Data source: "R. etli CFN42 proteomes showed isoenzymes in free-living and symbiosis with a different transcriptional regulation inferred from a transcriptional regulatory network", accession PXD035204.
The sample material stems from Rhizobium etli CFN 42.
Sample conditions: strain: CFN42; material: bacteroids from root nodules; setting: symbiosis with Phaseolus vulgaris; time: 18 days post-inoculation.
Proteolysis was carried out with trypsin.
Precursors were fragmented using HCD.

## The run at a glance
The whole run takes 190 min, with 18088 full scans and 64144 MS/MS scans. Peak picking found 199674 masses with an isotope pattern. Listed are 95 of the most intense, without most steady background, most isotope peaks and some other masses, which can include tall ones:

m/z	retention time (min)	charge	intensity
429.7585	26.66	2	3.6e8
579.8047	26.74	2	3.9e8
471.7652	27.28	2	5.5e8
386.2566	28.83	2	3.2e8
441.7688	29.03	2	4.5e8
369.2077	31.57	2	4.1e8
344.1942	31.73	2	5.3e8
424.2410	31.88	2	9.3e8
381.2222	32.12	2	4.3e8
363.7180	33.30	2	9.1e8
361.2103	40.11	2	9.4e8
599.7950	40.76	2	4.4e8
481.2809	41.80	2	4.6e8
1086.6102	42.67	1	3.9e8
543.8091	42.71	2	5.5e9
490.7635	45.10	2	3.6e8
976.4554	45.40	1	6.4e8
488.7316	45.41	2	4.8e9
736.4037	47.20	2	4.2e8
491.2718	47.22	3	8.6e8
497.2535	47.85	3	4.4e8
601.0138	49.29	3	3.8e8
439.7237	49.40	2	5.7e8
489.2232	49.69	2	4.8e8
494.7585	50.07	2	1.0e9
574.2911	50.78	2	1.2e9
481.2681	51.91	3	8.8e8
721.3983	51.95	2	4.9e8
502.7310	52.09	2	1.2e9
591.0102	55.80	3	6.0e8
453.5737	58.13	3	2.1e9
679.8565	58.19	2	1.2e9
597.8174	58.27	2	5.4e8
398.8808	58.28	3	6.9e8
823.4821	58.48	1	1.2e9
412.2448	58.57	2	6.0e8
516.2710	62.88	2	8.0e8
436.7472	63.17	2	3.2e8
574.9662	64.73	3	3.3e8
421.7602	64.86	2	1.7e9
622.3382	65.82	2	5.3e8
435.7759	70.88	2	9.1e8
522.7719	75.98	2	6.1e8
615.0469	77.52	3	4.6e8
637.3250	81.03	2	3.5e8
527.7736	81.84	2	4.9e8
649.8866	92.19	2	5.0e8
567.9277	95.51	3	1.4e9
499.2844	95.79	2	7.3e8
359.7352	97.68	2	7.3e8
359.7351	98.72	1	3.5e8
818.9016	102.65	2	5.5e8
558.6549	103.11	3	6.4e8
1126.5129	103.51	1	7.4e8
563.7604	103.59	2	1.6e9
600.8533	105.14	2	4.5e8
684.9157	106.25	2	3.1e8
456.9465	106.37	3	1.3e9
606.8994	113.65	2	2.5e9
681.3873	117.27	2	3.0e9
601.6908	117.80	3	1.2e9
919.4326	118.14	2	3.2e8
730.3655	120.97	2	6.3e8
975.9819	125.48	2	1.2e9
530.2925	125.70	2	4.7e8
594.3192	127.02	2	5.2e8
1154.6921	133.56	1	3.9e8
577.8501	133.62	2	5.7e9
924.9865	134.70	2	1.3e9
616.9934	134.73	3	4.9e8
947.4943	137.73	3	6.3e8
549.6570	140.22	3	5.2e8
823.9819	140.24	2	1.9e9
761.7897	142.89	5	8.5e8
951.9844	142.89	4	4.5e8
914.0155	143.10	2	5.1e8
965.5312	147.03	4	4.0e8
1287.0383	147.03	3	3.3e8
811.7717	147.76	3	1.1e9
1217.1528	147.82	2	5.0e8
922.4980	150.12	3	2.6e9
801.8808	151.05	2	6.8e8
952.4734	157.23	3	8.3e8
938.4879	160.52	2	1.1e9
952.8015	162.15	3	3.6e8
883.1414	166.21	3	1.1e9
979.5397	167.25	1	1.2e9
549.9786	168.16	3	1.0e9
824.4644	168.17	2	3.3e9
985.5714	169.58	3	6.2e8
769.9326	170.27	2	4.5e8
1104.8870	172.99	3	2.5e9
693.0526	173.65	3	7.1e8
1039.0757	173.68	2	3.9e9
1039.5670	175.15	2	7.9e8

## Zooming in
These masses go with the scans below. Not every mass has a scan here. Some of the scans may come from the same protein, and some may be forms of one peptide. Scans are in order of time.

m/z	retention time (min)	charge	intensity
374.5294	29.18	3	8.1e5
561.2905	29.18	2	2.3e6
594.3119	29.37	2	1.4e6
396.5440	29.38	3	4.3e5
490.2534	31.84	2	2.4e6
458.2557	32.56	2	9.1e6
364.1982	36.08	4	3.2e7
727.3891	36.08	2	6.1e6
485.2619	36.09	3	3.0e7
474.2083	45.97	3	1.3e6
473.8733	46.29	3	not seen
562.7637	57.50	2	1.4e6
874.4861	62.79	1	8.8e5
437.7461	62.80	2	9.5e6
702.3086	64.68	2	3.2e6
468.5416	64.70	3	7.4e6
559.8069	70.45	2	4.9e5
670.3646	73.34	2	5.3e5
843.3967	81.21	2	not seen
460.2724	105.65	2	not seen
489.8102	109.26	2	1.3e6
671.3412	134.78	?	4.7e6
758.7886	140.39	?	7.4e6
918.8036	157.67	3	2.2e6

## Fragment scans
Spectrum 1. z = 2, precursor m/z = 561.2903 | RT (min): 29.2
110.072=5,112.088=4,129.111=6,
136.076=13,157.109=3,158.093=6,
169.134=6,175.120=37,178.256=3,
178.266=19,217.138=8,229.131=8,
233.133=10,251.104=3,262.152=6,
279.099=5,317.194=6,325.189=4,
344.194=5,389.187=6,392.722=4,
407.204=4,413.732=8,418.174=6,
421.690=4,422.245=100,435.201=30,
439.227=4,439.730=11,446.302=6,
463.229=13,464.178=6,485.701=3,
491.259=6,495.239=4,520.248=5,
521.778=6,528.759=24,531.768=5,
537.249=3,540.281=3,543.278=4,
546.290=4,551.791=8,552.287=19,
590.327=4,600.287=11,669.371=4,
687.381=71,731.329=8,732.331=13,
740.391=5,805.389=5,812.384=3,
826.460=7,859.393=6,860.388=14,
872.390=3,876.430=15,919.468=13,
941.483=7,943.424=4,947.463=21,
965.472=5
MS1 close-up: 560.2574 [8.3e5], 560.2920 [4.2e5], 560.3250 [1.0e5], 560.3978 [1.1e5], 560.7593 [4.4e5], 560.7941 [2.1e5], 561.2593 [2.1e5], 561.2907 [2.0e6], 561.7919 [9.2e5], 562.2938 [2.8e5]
Candidates:
* YDRPVSSAAR 99%
Interpreted peaks:
y8++: 422.25
y7+: 687.38
y1+: 175.12
b3+: 435.20
b9+: 947.46
precursor-H2O++: 552.29
b8+: 876.43
imm(Y): 136.08
a9+: 919.47
y8-NH3++: 413.73
y2-NH3+: 229.13
y9-NH3+: 941.48
y8-NH3+: 826.46
y5+: 491.26
y1-NH3+: 158.09
b8-NH3+: 859.39
b3-NH3+: 418.17
y3+: 317.19
y7++: 344.19
b2+: 279.10
b7+: 805.39
imm(R-NH3): 112.09
a3+: 407.20
y6+: 590.33
y7-H2O+: 669.37
a2+: 251.10
y1-H2O+: 157.11
Likely interfering peptide: M[Oxidation]LQMHSNSR (2+), giving y2+ 262.15, b3+ 389.19, y4+ 463.23, y5+ 600.29, y6+ 731.33

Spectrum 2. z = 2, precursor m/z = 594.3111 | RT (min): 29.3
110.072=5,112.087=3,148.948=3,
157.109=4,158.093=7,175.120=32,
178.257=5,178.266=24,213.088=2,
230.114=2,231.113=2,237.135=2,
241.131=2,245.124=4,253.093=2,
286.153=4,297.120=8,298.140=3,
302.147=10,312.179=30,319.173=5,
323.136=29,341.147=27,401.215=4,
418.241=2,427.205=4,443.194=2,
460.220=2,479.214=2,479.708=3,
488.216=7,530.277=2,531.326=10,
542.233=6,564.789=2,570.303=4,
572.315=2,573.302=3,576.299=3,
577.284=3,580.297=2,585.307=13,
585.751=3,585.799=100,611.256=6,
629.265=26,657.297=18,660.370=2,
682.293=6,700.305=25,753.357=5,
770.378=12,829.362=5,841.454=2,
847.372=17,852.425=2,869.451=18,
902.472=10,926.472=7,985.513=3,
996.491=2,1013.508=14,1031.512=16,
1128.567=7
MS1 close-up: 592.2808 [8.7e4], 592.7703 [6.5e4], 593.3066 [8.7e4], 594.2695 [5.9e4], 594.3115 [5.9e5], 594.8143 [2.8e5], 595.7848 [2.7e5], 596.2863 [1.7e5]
Candidates:
* RENQEIVGSR 99%
Interpreted peaks:
precursor-NH3++: 585.80
y1+: 175.12
b7+: 869.45
b5+: 657.30
y9+: 1031.51
b9+: 1013.51
precursor-H2O++: 585.31
b6+: 770.38
y8+: 902.47
y3-NH3+: 302.15
y5+: 531.33
b8+: 926.47
y1-NH3+: 158.09
y3+: 319.17
b6-NH3+: 753.36
y4-NH3+: 401.22
y1-H2O+: 157.11
b2+: 286.15
y2-NH3+: 245.12
a9+: 985.51
imm(R-NH3): 112.09
y6+: 660.37
a7+: 841.45
y4+: 418.24
b7-NH3+: 852.43

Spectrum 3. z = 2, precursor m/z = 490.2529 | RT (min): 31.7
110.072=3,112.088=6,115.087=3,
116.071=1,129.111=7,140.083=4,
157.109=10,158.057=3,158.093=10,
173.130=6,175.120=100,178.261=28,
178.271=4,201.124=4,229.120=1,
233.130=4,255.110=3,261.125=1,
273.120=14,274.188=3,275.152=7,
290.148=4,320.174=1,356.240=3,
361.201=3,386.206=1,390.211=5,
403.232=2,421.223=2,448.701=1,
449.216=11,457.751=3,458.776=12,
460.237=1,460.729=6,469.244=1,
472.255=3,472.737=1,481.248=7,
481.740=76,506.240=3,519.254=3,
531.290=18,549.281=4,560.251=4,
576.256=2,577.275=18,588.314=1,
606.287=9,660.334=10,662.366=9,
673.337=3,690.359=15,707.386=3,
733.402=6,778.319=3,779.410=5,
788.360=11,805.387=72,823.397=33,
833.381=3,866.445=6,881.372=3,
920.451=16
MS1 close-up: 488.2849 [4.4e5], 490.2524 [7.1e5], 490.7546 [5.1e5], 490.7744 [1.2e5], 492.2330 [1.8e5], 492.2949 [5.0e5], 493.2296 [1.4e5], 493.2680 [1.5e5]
Candidates:
* RYEGALDR 99%
Interpreted peaks:
y1+: 175.12
precursor-NH3++: 481.74
b7+: 805.39
y7+: 823.40
b5+: 577.28
y5+: 531.29
b6+: 690.36
y2-NH3+: 273.12
b7-NH3+: 788.36
b3+: 449.22
y1-NH3+: 158.09
y1-H2O+: 157.11
y6+: 660.33
a6+: 662.37
precursor-H2O++: 481.25
imm(R-NH3): 112.09
y2+: 290.15
a5+: 549.28
internal-LD-CO: 201.12
b5-NH3+: 560.25
b4+: 506.24
b6-NH3+: 673.34
y3+: 403.23
a3+: 421.22
b2+: 320.17
internal-LD: 229.12
y3-NH3+: 386.21

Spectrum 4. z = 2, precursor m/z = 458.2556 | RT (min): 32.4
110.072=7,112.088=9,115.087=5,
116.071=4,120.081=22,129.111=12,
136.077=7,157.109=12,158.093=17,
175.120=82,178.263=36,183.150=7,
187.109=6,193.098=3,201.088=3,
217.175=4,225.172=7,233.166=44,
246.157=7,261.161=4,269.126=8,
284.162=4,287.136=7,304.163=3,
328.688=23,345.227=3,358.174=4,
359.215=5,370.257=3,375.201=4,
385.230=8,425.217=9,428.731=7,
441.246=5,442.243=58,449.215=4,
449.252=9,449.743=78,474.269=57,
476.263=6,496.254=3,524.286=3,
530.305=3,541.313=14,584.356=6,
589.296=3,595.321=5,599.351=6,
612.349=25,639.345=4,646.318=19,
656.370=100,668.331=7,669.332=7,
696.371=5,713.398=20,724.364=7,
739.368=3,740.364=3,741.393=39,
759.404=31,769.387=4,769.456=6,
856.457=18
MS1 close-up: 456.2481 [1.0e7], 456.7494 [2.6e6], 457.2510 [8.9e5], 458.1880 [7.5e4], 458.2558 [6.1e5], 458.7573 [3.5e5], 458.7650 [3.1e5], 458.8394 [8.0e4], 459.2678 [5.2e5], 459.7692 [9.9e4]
Candidates:
* RLGDVAER 99%
Interpreted peaks:
y1+: 175.12
precursor-NH3++: 449.74
b4+: 442.24
y4+: 474.27
b7+: 741.39
y7+: 759.40
b6+: 612.35
a7+: 713.40
y6+: 646.32
y1-NH3+: 158.09
b5+: 541.31
y1-H2O+: 157.11
b4-NH3+: 425.22
precursor-H2O++: 449.25
imm(R-NH3): 112.09
y2-NH3+: 287.14
b7-NH3+: 724.36
a6+: 584.36
b6-NH3+: 595.32
y3+: 375.20
y3-NH3+: 358.17
y5+: 589.30
internal-AE: 201.09
b5-NH3+: 524.29
y2+: 304.16

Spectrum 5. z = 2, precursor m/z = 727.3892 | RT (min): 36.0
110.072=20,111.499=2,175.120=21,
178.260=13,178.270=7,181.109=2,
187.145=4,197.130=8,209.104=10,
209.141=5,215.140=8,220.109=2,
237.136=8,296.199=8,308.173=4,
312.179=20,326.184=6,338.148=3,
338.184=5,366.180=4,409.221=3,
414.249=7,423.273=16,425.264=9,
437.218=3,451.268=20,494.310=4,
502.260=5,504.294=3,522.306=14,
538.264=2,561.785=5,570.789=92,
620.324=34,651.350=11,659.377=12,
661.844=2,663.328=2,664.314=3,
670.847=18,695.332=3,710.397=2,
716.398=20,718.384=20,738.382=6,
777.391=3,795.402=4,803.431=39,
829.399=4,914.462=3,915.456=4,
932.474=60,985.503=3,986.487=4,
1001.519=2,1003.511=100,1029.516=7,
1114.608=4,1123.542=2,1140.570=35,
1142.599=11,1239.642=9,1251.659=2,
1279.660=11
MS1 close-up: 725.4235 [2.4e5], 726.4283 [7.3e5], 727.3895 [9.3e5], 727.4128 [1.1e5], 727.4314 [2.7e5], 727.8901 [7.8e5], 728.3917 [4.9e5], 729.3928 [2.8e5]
Candidates:
* ITVHAESGPHLHR 99%
Interpreted peaks:
y9+: 1003.51
y10++: 570.79
y8+: 932.47
y7+: 803.43
y10+: 1140.57
y11++: 620.32
y1+: 175.12
precursor-H2O++: 718.38
b4+: 451.27
y6+: 716.40
imm(H): 110.07
y2+: 312.18
y12++: 670.85
a4+: 423.27
b5+: 522.31
y5+: 659.38
b12+: 1279.66
b6+: 651.35
b11+: 1142.60
internal-HA: 209.10
y3+: 425.26
y11+: 1239.64
b2-H2O+: 197.13
b3-H2O+: 296.20
b2+: 215.14
internal-VH: 237.14
b10+: 1029.52
b7+: 738.38
y10-H2O++: 561.79
y9++: 502.26
internal-VH-CO: 209.14
internal-TVH: 338.18
a2+: 187.15
a5+: 494.31
y9-NH3+: 986.49
b8+: 795.40
internal-VHA: 308.17
a11+: 1114.61
internal-VHAE: 437.22
y8-H2O+: 914.46
b5-H2O+: 504.29
y9-H2O+: 985.50
b8-H2O+: 777.39
internal-TVHA: 409.22
internal-HAE: 338.15
y12-H2O++: 661.84
y10-NH3+: 1123.54
a12+: 1251.66
internal-HA-CO: 181.11
a10+: 1001.52

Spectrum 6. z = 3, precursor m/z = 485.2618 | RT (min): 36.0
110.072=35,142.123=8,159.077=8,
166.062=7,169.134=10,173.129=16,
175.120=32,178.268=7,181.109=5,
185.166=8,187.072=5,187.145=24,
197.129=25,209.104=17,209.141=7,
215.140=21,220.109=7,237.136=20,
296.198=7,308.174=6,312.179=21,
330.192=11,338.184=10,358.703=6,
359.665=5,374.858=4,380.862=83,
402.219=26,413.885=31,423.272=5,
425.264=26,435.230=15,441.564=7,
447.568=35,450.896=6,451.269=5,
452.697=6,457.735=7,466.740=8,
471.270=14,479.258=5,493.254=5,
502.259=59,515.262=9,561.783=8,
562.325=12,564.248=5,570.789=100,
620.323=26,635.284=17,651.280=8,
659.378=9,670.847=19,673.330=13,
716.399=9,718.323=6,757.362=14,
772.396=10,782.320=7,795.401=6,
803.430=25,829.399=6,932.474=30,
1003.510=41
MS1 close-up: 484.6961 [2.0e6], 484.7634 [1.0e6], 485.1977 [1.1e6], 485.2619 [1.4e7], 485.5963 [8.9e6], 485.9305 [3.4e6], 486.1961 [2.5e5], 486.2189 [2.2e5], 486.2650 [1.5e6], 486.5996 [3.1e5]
The same neutral mass as scan 5, in a different charge state and at about the same time. Recurring here: scan 5's y6+, y7+, y8+, y9+, y9++, y10++, y11++ and y12++.
Candidates:
* ITVHAESGPHLHR 99%
Interpreted peaks:
y10++: 570.79
y10+++: 380.86
y9++: 502.26
y9+: 1003.51
y12+++: 447.57
imm(H): 110.07
y1+: 175.12
y11+++: 413.89
y8+: 932.47
y3+: 425.26
y7++: 402.22
y11++: 620.32
y7+: 803.43
b2-H2O+: 197.13
a2+: 187.15
y2+: 312.18
b2+: 215.14
internal-VH: 237.14
y12++: 670.85
internal-HA: 209.10
y4+: 562.33
y5++: 330.19
internal-TVH: 338.18
y5+: 659.38
b10++: 515.26
y6+: 716.40
y8++: 466.74
y10-H2O++: 561.78
y8-H2O++: 457.74
internal-VH-CO: 209.14
b3-H2O+: 296.20
internal-VHA: 308.17
b8+: 795.40
y6++: 358.70
y9-H2O++: 493.25
b4+: 451.27
a4+: 423.27
precursor-H2O+++: 479.26
internal-HA-CO: 181.11

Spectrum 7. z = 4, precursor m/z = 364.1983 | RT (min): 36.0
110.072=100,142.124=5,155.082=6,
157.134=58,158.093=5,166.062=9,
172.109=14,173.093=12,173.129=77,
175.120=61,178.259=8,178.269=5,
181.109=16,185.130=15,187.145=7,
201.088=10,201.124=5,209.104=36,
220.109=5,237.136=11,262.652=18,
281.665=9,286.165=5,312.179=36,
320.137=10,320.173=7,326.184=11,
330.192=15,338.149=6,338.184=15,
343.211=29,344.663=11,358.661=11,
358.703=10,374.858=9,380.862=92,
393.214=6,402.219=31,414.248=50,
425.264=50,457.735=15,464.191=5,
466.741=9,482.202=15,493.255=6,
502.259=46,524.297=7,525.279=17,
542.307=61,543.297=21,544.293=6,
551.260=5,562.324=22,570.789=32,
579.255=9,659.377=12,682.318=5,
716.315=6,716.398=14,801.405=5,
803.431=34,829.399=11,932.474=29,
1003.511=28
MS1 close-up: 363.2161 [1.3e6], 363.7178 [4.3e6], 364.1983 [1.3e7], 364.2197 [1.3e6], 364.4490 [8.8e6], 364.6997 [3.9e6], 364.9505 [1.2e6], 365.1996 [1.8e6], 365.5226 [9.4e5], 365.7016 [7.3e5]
Same neutral mass as scan 5, in a different charge state and at about the same time. Recurring here: that scan's y3+, y5+, y6+, y7+, y8+, y9+, y9++ and y10++.
Candidates:
* ITVHAESGPHLHR 99%
Interpreted peaks:
imm(H): 110.07
y10+++: 380.86
internal-TV-CO: 173.13
y1+: 175.12
y3+: 425.26
y9++: 502.26
internal-HA: 209.10
y2+: 312.18
y7+: 803.43
y10++: 570.79
y7++: 402.22
y8+: 932.47
y9+: 1003.51
y4+: 562.32
internal-HA-CO: 181.11
y8-H2O++: 457.74
y5++: 330.19
internal-TVH: 338.18
y6+: 716.40
internal-AE-CO: 173.09
y5+: 659.38
internal-VH: 237.14
internal-HAE-H2O: 320.14
y6++: 358.70
internal-AE: 201.09
y8++: 466.74
y4++: 281.67
a2+: 187.15
internal-TVH-H2O: 320.17
y7-H2O++: 393.21
internal-GP: 155.08
internal-HAE: 338.15
y9-H2O++: 493.26
internal-TV: 201.12
y1-NH3+: 158.09

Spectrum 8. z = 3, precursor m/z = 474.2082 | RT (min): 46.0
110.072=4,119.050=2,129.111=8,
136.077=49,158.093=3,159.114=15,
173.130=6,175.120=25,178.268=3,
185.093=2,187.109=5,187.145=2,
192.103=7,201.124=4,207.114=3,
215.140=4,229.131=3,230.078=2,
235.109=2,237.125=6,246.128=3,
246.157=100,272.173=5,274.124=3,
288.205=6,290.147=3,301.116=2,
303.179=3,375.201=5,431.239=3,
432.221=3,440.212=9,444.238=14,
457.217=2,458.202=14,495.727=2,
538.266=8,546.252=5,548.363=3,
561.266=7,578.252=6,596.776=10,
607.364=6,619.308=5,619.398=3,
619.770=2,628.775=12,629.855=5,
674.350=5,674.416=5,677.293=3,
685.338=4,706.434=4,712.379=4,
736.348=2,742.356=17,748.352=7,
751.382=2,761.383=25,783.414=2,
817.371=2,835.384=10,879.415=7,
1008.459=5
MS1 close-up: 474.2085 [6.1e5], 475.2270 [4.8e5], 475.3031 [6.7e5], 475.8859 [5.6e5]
Candidates:
* YTM[Oxidation]EHGFYAER picked at isotope +1 95%
Interpreted peaks:
imm(Y): 136.08
y1+: 175.12
y6+: 742.36
y10++: 628.78
y10-CH4SO++: 596.78
y7++: 440.21
y4+: 538.27
y7+: 879.42
a2+: 237.13
y9++: 578.25
y3+: 375.20
y8+: 1008.46
y9-CH4SO++: 546.25
imm(H): 110.07
y5+: 685.34
y1-NH3+: 158.09
y8-H2O++: 495.73
y10-H2O++: 619.77

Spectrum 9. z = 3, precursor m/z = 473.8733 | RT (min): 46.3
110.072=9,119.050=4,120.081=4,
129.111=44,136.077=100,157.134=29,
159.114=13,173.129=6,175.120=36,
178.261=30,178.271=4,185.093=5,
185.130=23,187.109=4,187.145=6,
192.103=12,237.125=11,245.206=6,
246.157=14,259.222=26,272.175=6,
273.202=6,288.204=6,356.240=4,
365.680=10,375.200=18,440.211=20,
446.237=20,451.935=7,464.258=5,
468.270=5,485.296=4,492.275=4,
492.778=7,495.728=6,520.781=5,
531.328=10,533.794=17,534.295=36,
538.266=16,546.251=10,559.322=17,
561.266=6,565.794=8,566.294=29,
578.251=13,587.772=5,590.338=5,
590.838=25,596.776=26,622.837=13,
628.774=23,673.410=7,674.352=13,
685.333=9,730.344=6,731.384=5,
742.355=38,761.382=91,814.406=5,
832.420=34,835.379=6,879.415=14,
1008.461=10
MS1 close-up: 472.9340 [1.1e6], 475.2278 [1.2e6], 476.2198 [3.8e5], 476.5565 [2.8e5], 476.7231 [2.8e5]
Candidates:
* YTM[Oxidation]EHGFYAER 99%
Interpreted peaks:
imm(Y): 136.08
y6+: 742.36
y1+: 175.12
y10-CH4SO++: 596.78
y10++: 628.77
y7++: 440.21
y3+: 375.20
y4+: 538.27
y7+: 879.42
y9++: 578.25
a2+: 237.13
y9-CH4SO++: 546.25
y8+: 1008.46
imm(H): 110.07
y5+: 685.33
y8-H2O++: 495.73
imm(F): 120.08
Likely interfering peptide: IASDIAEAR (2+), giving b2+ 185.13, y2+ 246.16, y4+ 446.24, y5+ 559.32, y6+ 674.35, y7+ 761.38, y8+ 832.42

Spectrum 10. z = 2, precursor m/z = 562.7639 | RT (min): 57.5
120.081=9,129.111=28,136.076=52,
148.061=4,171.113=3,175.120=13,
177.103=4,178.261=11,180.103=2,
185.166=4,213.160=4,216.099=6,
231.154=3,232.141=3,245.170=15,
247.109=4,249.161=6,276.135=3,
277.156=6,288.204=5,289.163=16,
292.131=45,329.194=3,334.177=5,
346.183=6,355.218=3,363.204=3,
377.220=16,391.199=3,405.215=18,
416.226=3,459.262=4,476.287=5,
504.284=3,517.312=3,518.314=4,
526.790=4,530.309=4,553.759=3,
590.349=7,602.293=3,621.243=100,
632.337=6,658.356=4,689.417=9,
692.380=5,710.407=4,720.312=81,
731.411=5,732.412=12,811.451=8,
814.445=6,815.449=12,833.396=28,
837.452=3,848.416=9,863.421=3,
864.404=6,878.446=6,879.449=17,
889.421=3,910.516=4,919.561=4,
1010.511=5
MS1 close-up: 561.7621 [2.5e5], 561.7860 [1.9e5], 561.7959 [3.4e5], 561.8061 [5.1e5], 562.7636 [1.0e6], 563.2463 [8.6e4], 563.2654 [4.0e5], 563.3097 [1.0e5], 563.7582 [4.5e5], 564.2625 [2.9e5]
Candidates:
* AGYLVGC[Carbamidomethyl]DGGR 99%
Interpreted peaks:
y6+: 621.24
y7+: 720.31
imm(Y): 136.08
b3+: 292.13
y8+: 833.40
b4+: 405.22
y3+: 289.16
a4+: 377.22
y1+: 175.12
internal-YL-CO: 249.16
internal-YL: 277.16
internal-GYL: 334.18
a5+: 476.29
internal-LV-CO: 185.17
internal-LV: 213.16
precursor-H2O++: 553.76
y2+: 232.14
b5+: 504.28

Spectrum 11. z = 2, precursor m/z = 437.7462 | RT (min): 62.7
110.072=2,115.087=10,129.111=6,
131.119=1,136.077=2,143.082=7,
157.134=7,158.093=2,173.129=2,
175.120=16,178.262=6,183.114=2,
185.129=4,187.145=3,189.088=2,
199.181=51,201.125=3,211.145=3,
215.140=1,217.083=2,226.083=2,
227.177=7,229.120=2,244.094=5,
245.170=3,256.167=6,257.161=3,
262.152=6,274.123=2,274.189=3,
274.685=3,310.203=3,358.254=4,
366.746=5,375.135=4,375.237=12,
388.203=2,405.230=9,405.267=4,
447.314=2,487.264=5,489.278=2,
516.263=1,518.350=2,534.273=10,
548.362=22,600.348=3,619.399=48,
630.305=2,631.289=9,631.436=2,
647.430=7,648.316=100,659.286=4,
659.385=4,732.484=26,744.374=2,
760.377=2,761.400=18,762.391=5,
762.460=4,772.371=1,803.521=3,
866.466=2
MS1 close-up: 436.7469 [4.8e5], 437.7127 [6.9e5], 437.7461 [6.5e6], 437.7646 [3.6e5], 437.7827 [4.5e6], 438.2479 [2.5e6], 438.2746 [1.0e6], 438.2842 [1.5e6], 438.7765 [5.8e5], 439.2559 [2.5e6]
Candidates:
* LINEMVR 99%
Interpreted peaks:
y5+: 648.32
a2+: 199.18
y6+: 761.40
y1+: 175.12
y4+: 534.27
y3+: 405.23
y5-NH3+: 631.29
b2+: 227.18
internal-NE: 244.09
internal-NEM: 375.14
y2+: 274.19
y2-NH3+: 257.16
y3-NH3+: 388.20
y1-NH3+: 158.09
y6-NH3+: 744.37
y5-H2O+: 630.31
internal-NE-H2O: 226.08
y4-H2O+: 516.26

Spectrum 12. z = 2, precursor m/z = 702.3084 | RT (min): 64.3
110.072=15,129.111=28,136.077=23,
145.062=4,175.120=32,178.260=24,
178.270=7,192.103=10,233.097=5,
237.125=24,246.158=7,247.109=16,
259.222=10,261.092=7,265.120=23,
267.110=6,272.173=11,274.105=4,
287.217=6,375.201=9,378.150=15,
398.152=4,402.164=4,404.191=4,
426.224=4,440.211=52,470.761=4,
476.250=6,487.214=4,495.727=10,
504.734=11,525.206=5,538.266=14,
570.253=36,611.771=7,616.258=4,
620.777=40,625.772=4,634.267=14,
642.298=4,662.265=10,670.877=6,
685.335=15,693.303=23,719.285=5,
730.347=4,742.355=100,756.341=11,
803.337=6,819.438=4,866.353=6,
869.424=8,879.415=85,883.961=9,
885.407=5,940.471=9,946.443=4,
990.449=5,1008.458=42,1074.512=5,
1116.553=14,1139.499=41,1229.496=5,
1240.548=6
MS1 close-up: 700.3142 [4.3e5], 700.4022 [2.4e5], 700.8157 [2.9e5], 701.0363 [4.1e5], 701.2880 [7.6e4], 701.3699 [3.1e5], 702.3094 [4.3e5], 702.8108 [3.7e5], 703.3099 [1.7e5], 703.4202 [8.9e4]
Against scan 9, this peptide measures about 16.00 Da lighter. The peaks in common include that scan's y1+, y3+, y4+, y5+, y6+, y7+, y7++ and y8+. Moved by the same mass, divided by the ion's charge: that scan's y9++ to 570.25, y10++ to 620.78.
Candidates:
* YTMEHGFYAER 99%
Interpreted peaks:
y6+: 742.36
y7+: 879.42
y7++: 440.21
y8+: 1008.46
y9+: 1139.50
y10++: 620.78
y9++: 570.25
y1+: 175.12
a2+: 237.13
precursor-H2O++: 693.30
imm(Y): 136.08
b2+: 265.12
b2-H2O+: 247.11
y5+: 685.34
imm(H): 110.07
b3-H2O+: 378.15
a5+: 634.27
y4+: 538.27
y8++: 504.73
b5+: 662.27
y8-H2O++: 495.73
y3+: 375.20
y10-H2O++: 611.77
internal-ME: 261.09
b7+: 866.35
y10+: 1240.55
internal-EH: 267.11
b10+: 1229.50
b6+: 719.29
internal-TM: 233.10
b4+: 525.21
y8-H2O+: 990.45
internal-MEH: 398.15

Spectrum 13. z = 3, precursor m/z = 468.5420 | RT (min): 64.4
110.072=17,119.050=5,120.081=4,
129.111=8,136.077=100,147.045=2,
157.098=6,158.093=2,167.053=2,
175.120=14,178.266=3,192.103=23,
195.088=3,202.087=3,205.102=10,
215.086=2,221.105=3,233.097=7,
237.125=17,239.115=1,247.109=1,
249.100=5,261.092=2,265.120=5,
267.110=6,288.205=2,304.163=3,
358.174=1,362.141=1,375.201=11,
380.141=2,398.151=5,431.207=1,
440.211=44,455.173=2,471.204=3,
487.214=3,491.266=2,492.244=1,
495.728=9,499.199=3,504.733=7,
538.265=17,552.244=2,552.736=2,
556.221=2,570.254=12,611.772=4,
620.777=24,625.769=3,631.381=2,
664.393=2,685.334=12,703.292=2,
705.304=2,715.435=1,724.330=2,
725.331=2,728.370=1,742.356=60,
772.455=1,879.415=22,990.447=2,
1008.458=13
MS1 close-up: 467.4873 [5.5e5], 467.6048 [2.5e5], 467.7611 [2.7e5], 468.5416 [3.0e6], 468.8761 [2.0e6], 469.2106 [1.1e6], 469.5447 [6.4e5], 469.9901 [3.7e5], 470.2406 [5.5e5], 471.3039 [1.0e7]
Same neutral mass as scan 12, in a different charge state and at about the same time. Shared peaks include that scan's y5+, y6+, y7+, y7++, y8+, y8++, y9++ and y10++.
Candidates:
* YTMEHGFYAER 99%
Interpreted peaks:
imm(Y): 136.08
y6+: 742.36
y7++: 440.21
y10++: 620.78
y7+: 879.42
a2+: 237.13
imm(H): 110.07
y4+: 538.27
y1+: 175.12
y8+: 1008.46
y9++: 570.25
y5+: 685.33
y3+: 375.20
internal-TM-CO: 205.10
y8-H2O++: 495.73
y8++: 504.73
internal-TM: 233.10
internal-EH: 267.11
internal-EH-H2O: 249.10
b2+: 265.12
internal-MEH: 398.15
imm(F): 120.08
y10-H2O++: 611.77
y2+: 304.16
internal-HG: 195.09
internal-TMEH: 499.20
internal-EHGF: 471.20
internal-MEH-H2O: 380.14
y1-NH3+: 158.09
y8-H2O+: 990.45
internal-ME: 261.09
internal-MEHG: 455.17
y6-NH3+: 725.33
internal-TM-H2O: 215.09
y7-H2O++: 431.21
b2-H2O+: 247.11
internal-EH-CO: 239.12
internal-TME: 362.14
y3-NH3+: 358.17

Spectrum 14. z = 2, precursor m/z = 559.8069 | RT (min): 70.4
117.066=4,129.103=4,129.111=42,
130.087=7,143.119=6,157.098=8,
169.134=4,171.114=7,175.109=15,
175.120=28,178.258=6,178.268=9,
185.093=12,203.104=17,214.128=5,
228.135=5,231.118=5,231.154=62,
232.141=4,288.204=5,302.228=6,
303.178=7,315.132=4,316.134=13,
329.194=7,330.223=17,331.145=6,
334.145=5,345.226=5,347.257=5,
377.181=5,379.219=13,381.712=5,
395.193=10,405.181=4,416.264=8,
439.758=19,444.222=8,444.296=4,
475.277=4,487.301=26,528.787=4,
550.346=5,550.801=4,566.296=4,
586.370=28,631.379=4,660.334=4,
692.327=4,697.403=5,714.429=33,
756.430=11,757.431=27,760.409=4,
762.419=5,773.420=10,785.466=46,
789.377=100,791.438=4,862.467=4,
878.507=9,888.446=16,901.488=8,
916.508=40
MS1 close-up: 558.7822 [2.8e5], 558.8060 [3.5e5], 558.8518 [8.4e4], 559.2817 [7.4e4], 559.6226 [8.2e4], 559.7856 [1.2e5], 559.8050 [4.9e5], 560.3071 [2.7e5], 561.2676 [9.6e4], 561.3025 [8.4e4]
Candidates:
* TTMAQVALQR 99%
Interpreted peaks:
y7+: 785.47
y8+: 916.51
y6+: 714.43
y1+: 175.12
y5+: 586.37
y4+: 487.30
b2+: 203.10
a2+: 175.11
b3-H2O+: 316.13
b2-H2O+: 185.09
y3+: 416.26
y2+: 303.18
internal-MAQ: 331.15
b3+: 334.15
y6-NH3+: 697.40
precursor-H2O++: 550.80
b4+: 405.18

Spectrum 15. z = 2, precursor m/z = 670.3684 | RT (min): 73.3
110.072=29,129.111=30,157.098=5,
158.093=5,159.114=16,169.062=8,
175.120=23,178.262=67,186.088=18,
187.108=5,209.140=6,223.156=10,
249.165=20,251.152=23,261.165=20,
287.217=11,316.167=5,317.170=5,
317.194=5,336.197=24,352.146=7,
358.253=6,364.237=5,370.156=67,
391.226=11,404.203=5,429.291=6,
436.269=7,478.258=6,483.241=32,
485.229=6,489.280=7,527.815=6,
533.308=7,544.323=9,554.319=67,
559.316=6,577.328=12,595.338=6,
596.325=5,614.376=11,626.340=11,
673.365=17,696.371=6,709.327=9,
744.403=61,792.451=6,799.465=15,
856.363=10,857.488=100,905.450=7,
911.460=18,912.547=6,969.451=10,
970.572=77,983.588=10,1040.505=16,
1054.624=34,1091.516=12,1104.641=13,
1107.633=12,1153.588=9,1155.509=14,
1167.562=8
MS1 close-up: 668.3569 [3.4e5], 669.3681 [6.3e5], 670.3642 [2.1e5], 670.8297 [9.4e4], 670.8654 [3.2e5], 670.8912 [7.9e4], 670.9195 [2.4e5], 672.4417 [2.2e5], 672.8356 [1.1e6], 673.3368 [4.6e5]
Candidates:
* TMHLIAEQVAAR 90%
Interpreted peaks:
y8+: 857.49
y9+: 970.57
y10++: 554.32
b3+: 370.16
y7+: 744.40
b4+: 483.24
imm(H): 110.07
y1+: 175.12
internal-HL: 251.15
y6+: 673.37
y10+: 1107.63
internal-HL-CO: 223.16
y5+: 544.32
b3-H2O+: 352.15
y3+: 317.19
b5+: 596.33
internal-HLI: 364.24
y1-NH3+: 158.09

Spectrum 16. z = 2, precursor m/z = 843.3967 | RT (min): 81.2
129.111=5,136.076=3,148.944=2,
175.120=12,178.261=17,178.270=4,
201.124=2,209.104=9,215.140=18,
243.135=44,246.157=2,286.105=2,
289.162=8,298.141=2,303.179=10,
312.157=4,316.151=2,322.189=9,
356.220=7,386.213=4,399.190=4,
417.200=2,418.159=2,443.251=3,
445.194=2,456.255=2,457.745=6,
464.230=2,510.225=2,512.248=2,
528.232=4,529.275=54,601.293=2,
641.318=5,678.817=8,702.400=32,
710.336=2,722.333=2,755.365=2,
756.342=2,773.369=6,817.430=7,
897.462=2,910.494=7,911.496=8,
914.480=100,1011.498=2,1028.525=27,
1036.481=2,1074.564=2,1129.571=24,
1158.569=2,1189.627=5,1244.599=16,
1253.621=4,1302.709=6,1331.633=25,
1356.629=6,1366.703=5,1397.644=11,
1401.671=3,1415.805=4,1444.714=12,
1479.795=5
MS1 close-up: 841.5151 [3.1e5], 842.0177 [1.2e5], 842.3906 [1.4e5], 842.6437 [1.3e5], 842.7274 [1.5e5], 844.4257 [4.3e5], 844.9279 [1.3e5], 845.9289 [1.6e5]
Candidates:
* ELSPEEDATLHSMAR 90%
Interpreted peaks:
b2+: 243.14
a2+: 215.14
y1+: 175.12
y12++: 678.82
y12+: 1356.63
b3-H2O+: 312.16
y5+: 601.29
y2+: 246.16
b14++: 756.34
y13++: 722.33
y4+: 464.23

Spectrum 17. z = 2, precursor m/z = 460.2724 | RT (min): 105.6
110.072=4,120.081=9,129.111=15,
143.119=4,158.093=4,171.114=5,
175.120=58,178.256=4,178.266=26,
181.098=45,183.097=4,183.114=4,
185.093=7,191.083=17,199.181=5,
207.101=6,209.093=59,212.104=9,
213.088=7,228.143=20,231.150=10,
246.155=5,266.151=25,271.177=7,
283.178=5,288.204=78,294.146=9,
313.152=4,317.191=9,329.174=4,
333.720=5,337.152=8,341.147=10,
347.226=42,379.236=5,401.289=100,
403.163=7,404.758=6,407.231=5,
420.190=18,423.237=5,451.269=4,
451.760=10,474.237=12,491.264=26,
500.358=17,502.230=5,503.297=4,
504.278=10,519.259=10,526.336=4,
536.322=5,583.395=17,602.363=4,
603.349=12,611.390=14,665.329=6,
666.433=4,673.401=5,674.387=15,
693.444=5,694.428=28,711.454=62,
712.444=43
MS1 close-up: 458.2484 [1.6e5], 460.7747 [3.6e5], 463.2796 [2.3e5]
Candidates:
* QSGFVIIR 55%
* none of these 45%
Interpreted peaks:
y3+: 401.29
y2+: 288.20
y1+: 175.12
a5+: 491.26
b4+: 420.19
y4+: 500.36
precursor-NH3++: 451.76
b5+: 519.26
imm(F): 120.08
b4-NH3+: 403.16
y2-NH3+: 271.18
b5-NH3+: 502.23
y1-NH3+: 158.09
precursor-H2O++: 451.27

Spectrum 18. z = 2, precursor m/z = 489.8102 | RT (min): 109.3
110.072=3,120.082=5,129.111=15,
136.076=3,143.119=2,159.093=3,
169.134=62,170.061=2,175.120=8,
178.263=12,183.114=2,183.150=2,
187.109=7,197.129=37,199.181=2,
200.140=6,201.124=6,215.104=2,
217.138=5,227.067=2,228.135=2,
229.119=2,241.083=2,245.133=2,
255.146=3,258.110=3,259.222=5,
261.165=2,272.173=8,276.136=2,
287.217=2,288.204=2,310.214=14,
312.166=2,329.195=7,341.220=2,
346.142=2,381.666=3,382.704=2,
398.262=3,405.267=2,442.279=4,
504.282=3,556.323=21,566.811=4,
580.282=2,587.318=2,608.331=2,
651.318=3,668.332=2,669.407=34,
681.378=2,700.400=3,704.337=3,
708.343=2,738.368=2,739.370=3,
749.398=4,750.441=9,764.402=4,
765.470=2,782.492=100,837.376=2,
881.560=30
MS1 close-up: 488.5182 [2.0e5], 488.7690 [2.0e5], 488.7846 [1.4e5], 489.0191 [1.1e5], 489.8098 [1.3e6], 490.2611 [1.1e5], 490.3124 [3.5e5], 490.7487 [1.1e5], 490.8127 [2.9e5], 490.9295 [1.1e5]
Candidates:
* PVLLNLGPR 99%
Interpreted peaks:
y7+: 782.49
a2+: 169.13
b2+: 197.13
y6+: 669.41
y8+: 881.56
y5+: 556.32
b3+: 310.21
y1+: 175.12
y2+: 272.17
y3+: 329.20
internal-LN-CO: 200.14
y4+: 442.28
y2-NH3+: 255.15
y3-NH3+: 312.17
internal-LN: 228.14
y7-NH3+: 765.47
internal-LLN: 341.22

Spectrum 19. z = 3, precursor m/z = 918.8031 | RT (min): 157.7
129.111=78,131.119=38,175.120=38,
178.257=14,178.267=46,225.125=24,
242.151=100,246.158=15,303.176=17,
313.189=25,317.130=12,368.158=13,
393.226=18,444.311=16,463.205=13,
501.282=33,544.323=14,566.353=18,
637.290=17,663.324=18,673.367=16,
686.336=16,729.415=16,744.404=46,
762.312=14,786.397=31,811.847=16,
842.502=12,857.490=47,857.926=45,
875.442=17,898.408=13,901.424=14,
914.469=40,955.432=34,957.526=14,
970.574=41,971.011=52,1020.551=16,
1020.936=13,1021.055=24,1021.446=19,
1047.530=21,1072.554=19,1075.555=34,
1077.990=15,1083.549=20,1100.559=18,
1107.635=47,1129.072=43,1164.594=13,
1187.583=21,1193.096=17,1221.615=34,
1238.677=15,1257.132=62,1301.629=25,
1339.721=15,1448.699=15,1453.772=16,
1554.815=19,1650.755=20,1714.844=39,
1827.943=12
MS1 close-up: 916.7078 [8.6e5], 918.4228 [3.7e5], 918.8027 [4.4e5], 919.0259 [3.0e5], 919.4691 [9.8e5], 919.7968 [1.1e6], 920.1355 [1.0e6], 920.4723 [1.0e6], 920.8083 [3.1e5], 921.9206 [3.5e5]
Compared with scan 15, the neutral mass is about 1414.67 Da heavier. Recurring here: that scan's y1+, y5+, y6+, y7+, y8+, y9+ and y10+.
Candidates:
* LQAGGAGC[Carbamidomethyl]VLIC[Carbamidomethyl]TNTMHLIAEQVAAR 99%
Interpreted peaks:
b2+: 242.15
y24++: 1257.13
y17++: 971.01
y10+: 1107.64
y8+: 857.49
y7+: 744.40
y15++: 857.93
y20++: 1129.07
y9+: 970.57
y16++: 914.47
y15+: 1714.84
y1+: 175.12
y23++: 1221.62
b3+: 313.19
b2-NH3+: 225.13
y18++ 13C: 1021.06
y14+: 1554.82
y19++: 1100.56
y22++: 1193.10
y18++: 1020.55
y13+: 1453.77
y6+: 673.37
y11+: 1238.68
y12+: 1339.72
y2+: 246.16
y5+: 544.32
y21++: 1164.59
internal-GC[Carbamidomethyl]V: 317.13
y16+: 1827.94

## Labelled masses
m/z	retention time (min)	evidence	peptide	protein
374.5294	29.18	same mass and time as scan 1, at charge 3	YDRPVSSAAR	Hypothetical conserved protein (B3PSS6)
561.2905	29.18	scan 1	YDRPVSSAAR	Hypothetical conserved protein (B3PSS6)
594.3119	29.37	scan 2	RENQEIVGSR	Probable oxygenase (Tetracycline 6-hydroxylase) protein (Q2K8M9)
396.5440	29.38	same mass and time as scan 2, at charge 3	RENQEIVGSR	Probable oxygenase (Tetracycline 6-hydroxylase) protein (Q2K8M9)
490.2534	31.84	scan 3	RYEGALDR	Hypothetical conserved protein (B3PSS6)
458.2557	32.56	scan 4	RLGDVAER	Probable aspartate racemase protein (Q2K6K4)
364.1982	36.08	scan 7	ITVHAESGPHLHR	rpe
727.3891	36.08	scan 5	ITVHAESGPHLHR	rpe
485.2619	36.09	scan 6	ITVHAESGPHLHR	rpe
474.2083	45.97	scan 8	YTM[Oxidation]EHGFYAER picked at isotope +1	Probable aspartate racemase protein (Q2K6K4)
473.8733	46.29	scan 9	YTM[Oxidation]EHGFYAER	Probable aspartate racemase protein (Q2K6K4)
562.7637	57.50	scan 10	AGYLVGC[Carbamidomethyl]DGGR	Probable oxygenase (Tetracycline 6-hydroxylase) protein (Q2K8M9)
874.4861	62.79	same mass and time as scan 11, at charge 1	LINEMVR	Probable aspartate racemase protein (Q2K6K4)
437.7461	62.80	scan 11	LINEMVR	Probable aspartate racemase protein (Q2K6K4)
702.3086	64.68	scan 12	YTMEHGFYAER	Probable aspartate racemase protein (Q2K6K4)
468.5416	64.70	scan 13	YTMEHGFYAER	Probable aspartate racemase protein (Q2K6K4)
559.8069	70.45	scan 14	TTMAQVALQR	Probable oxygenase (Tetracycline 6-hydroxylase) protein (Q2K8M9)
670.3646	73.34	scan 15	TMHLIAEQVAAR	Probable aspartate racemase protein (Q2K6K4)
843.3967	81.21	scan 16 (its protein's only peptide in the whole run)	ELSPEEDATLHSMAR	histidine kinase (Q2JZ31) (rests on one peptide)
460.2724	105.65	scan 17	QSGFVIIR (uncertain)	Hypothetical conserved protein (B3PSS6), if the peptide is right
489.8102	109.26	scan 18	PVLLNLGPR	Probable oxygenase (Tetracycline 6-hydroxylase) protein (Q2K8M9)
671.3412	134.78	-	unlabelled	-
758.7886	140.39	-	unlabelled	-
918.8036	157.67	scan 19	LQAGGAGC[Carbamidomethyl]VLIC[Carbamidomethyl]TNTMHLIAEQVAAR	Probable aspartate racemase protein (Q2K6K4)

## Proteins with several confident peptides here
- Scans 1 and 3: 2 peptides of Hypothetical conserved protein (RHECIAT_CH0001107, B3PSS6). These scans cover residues 5-14 and 155-162 of its 301 residues. Scan 17 may belong here too.
- Scans 2, 10, 14 and 18: 4 peptides of Probable oxygenase (Tetracycline 6-hydroxylase) protein (RHE_CH02023, Q2K8M9). These scans cover residues 35-44, 145-155, 340-349 and 421-429 of its 497 residues.
- Scans 4, 8, 9, 11, 12, 13, 15 and 19: 5 peptides of Probable aspartate racemase protein (RHE_CH02763, Q2K6K4). These scans cover residues 21-27, 63-96 and 127-137 of its 239 residues.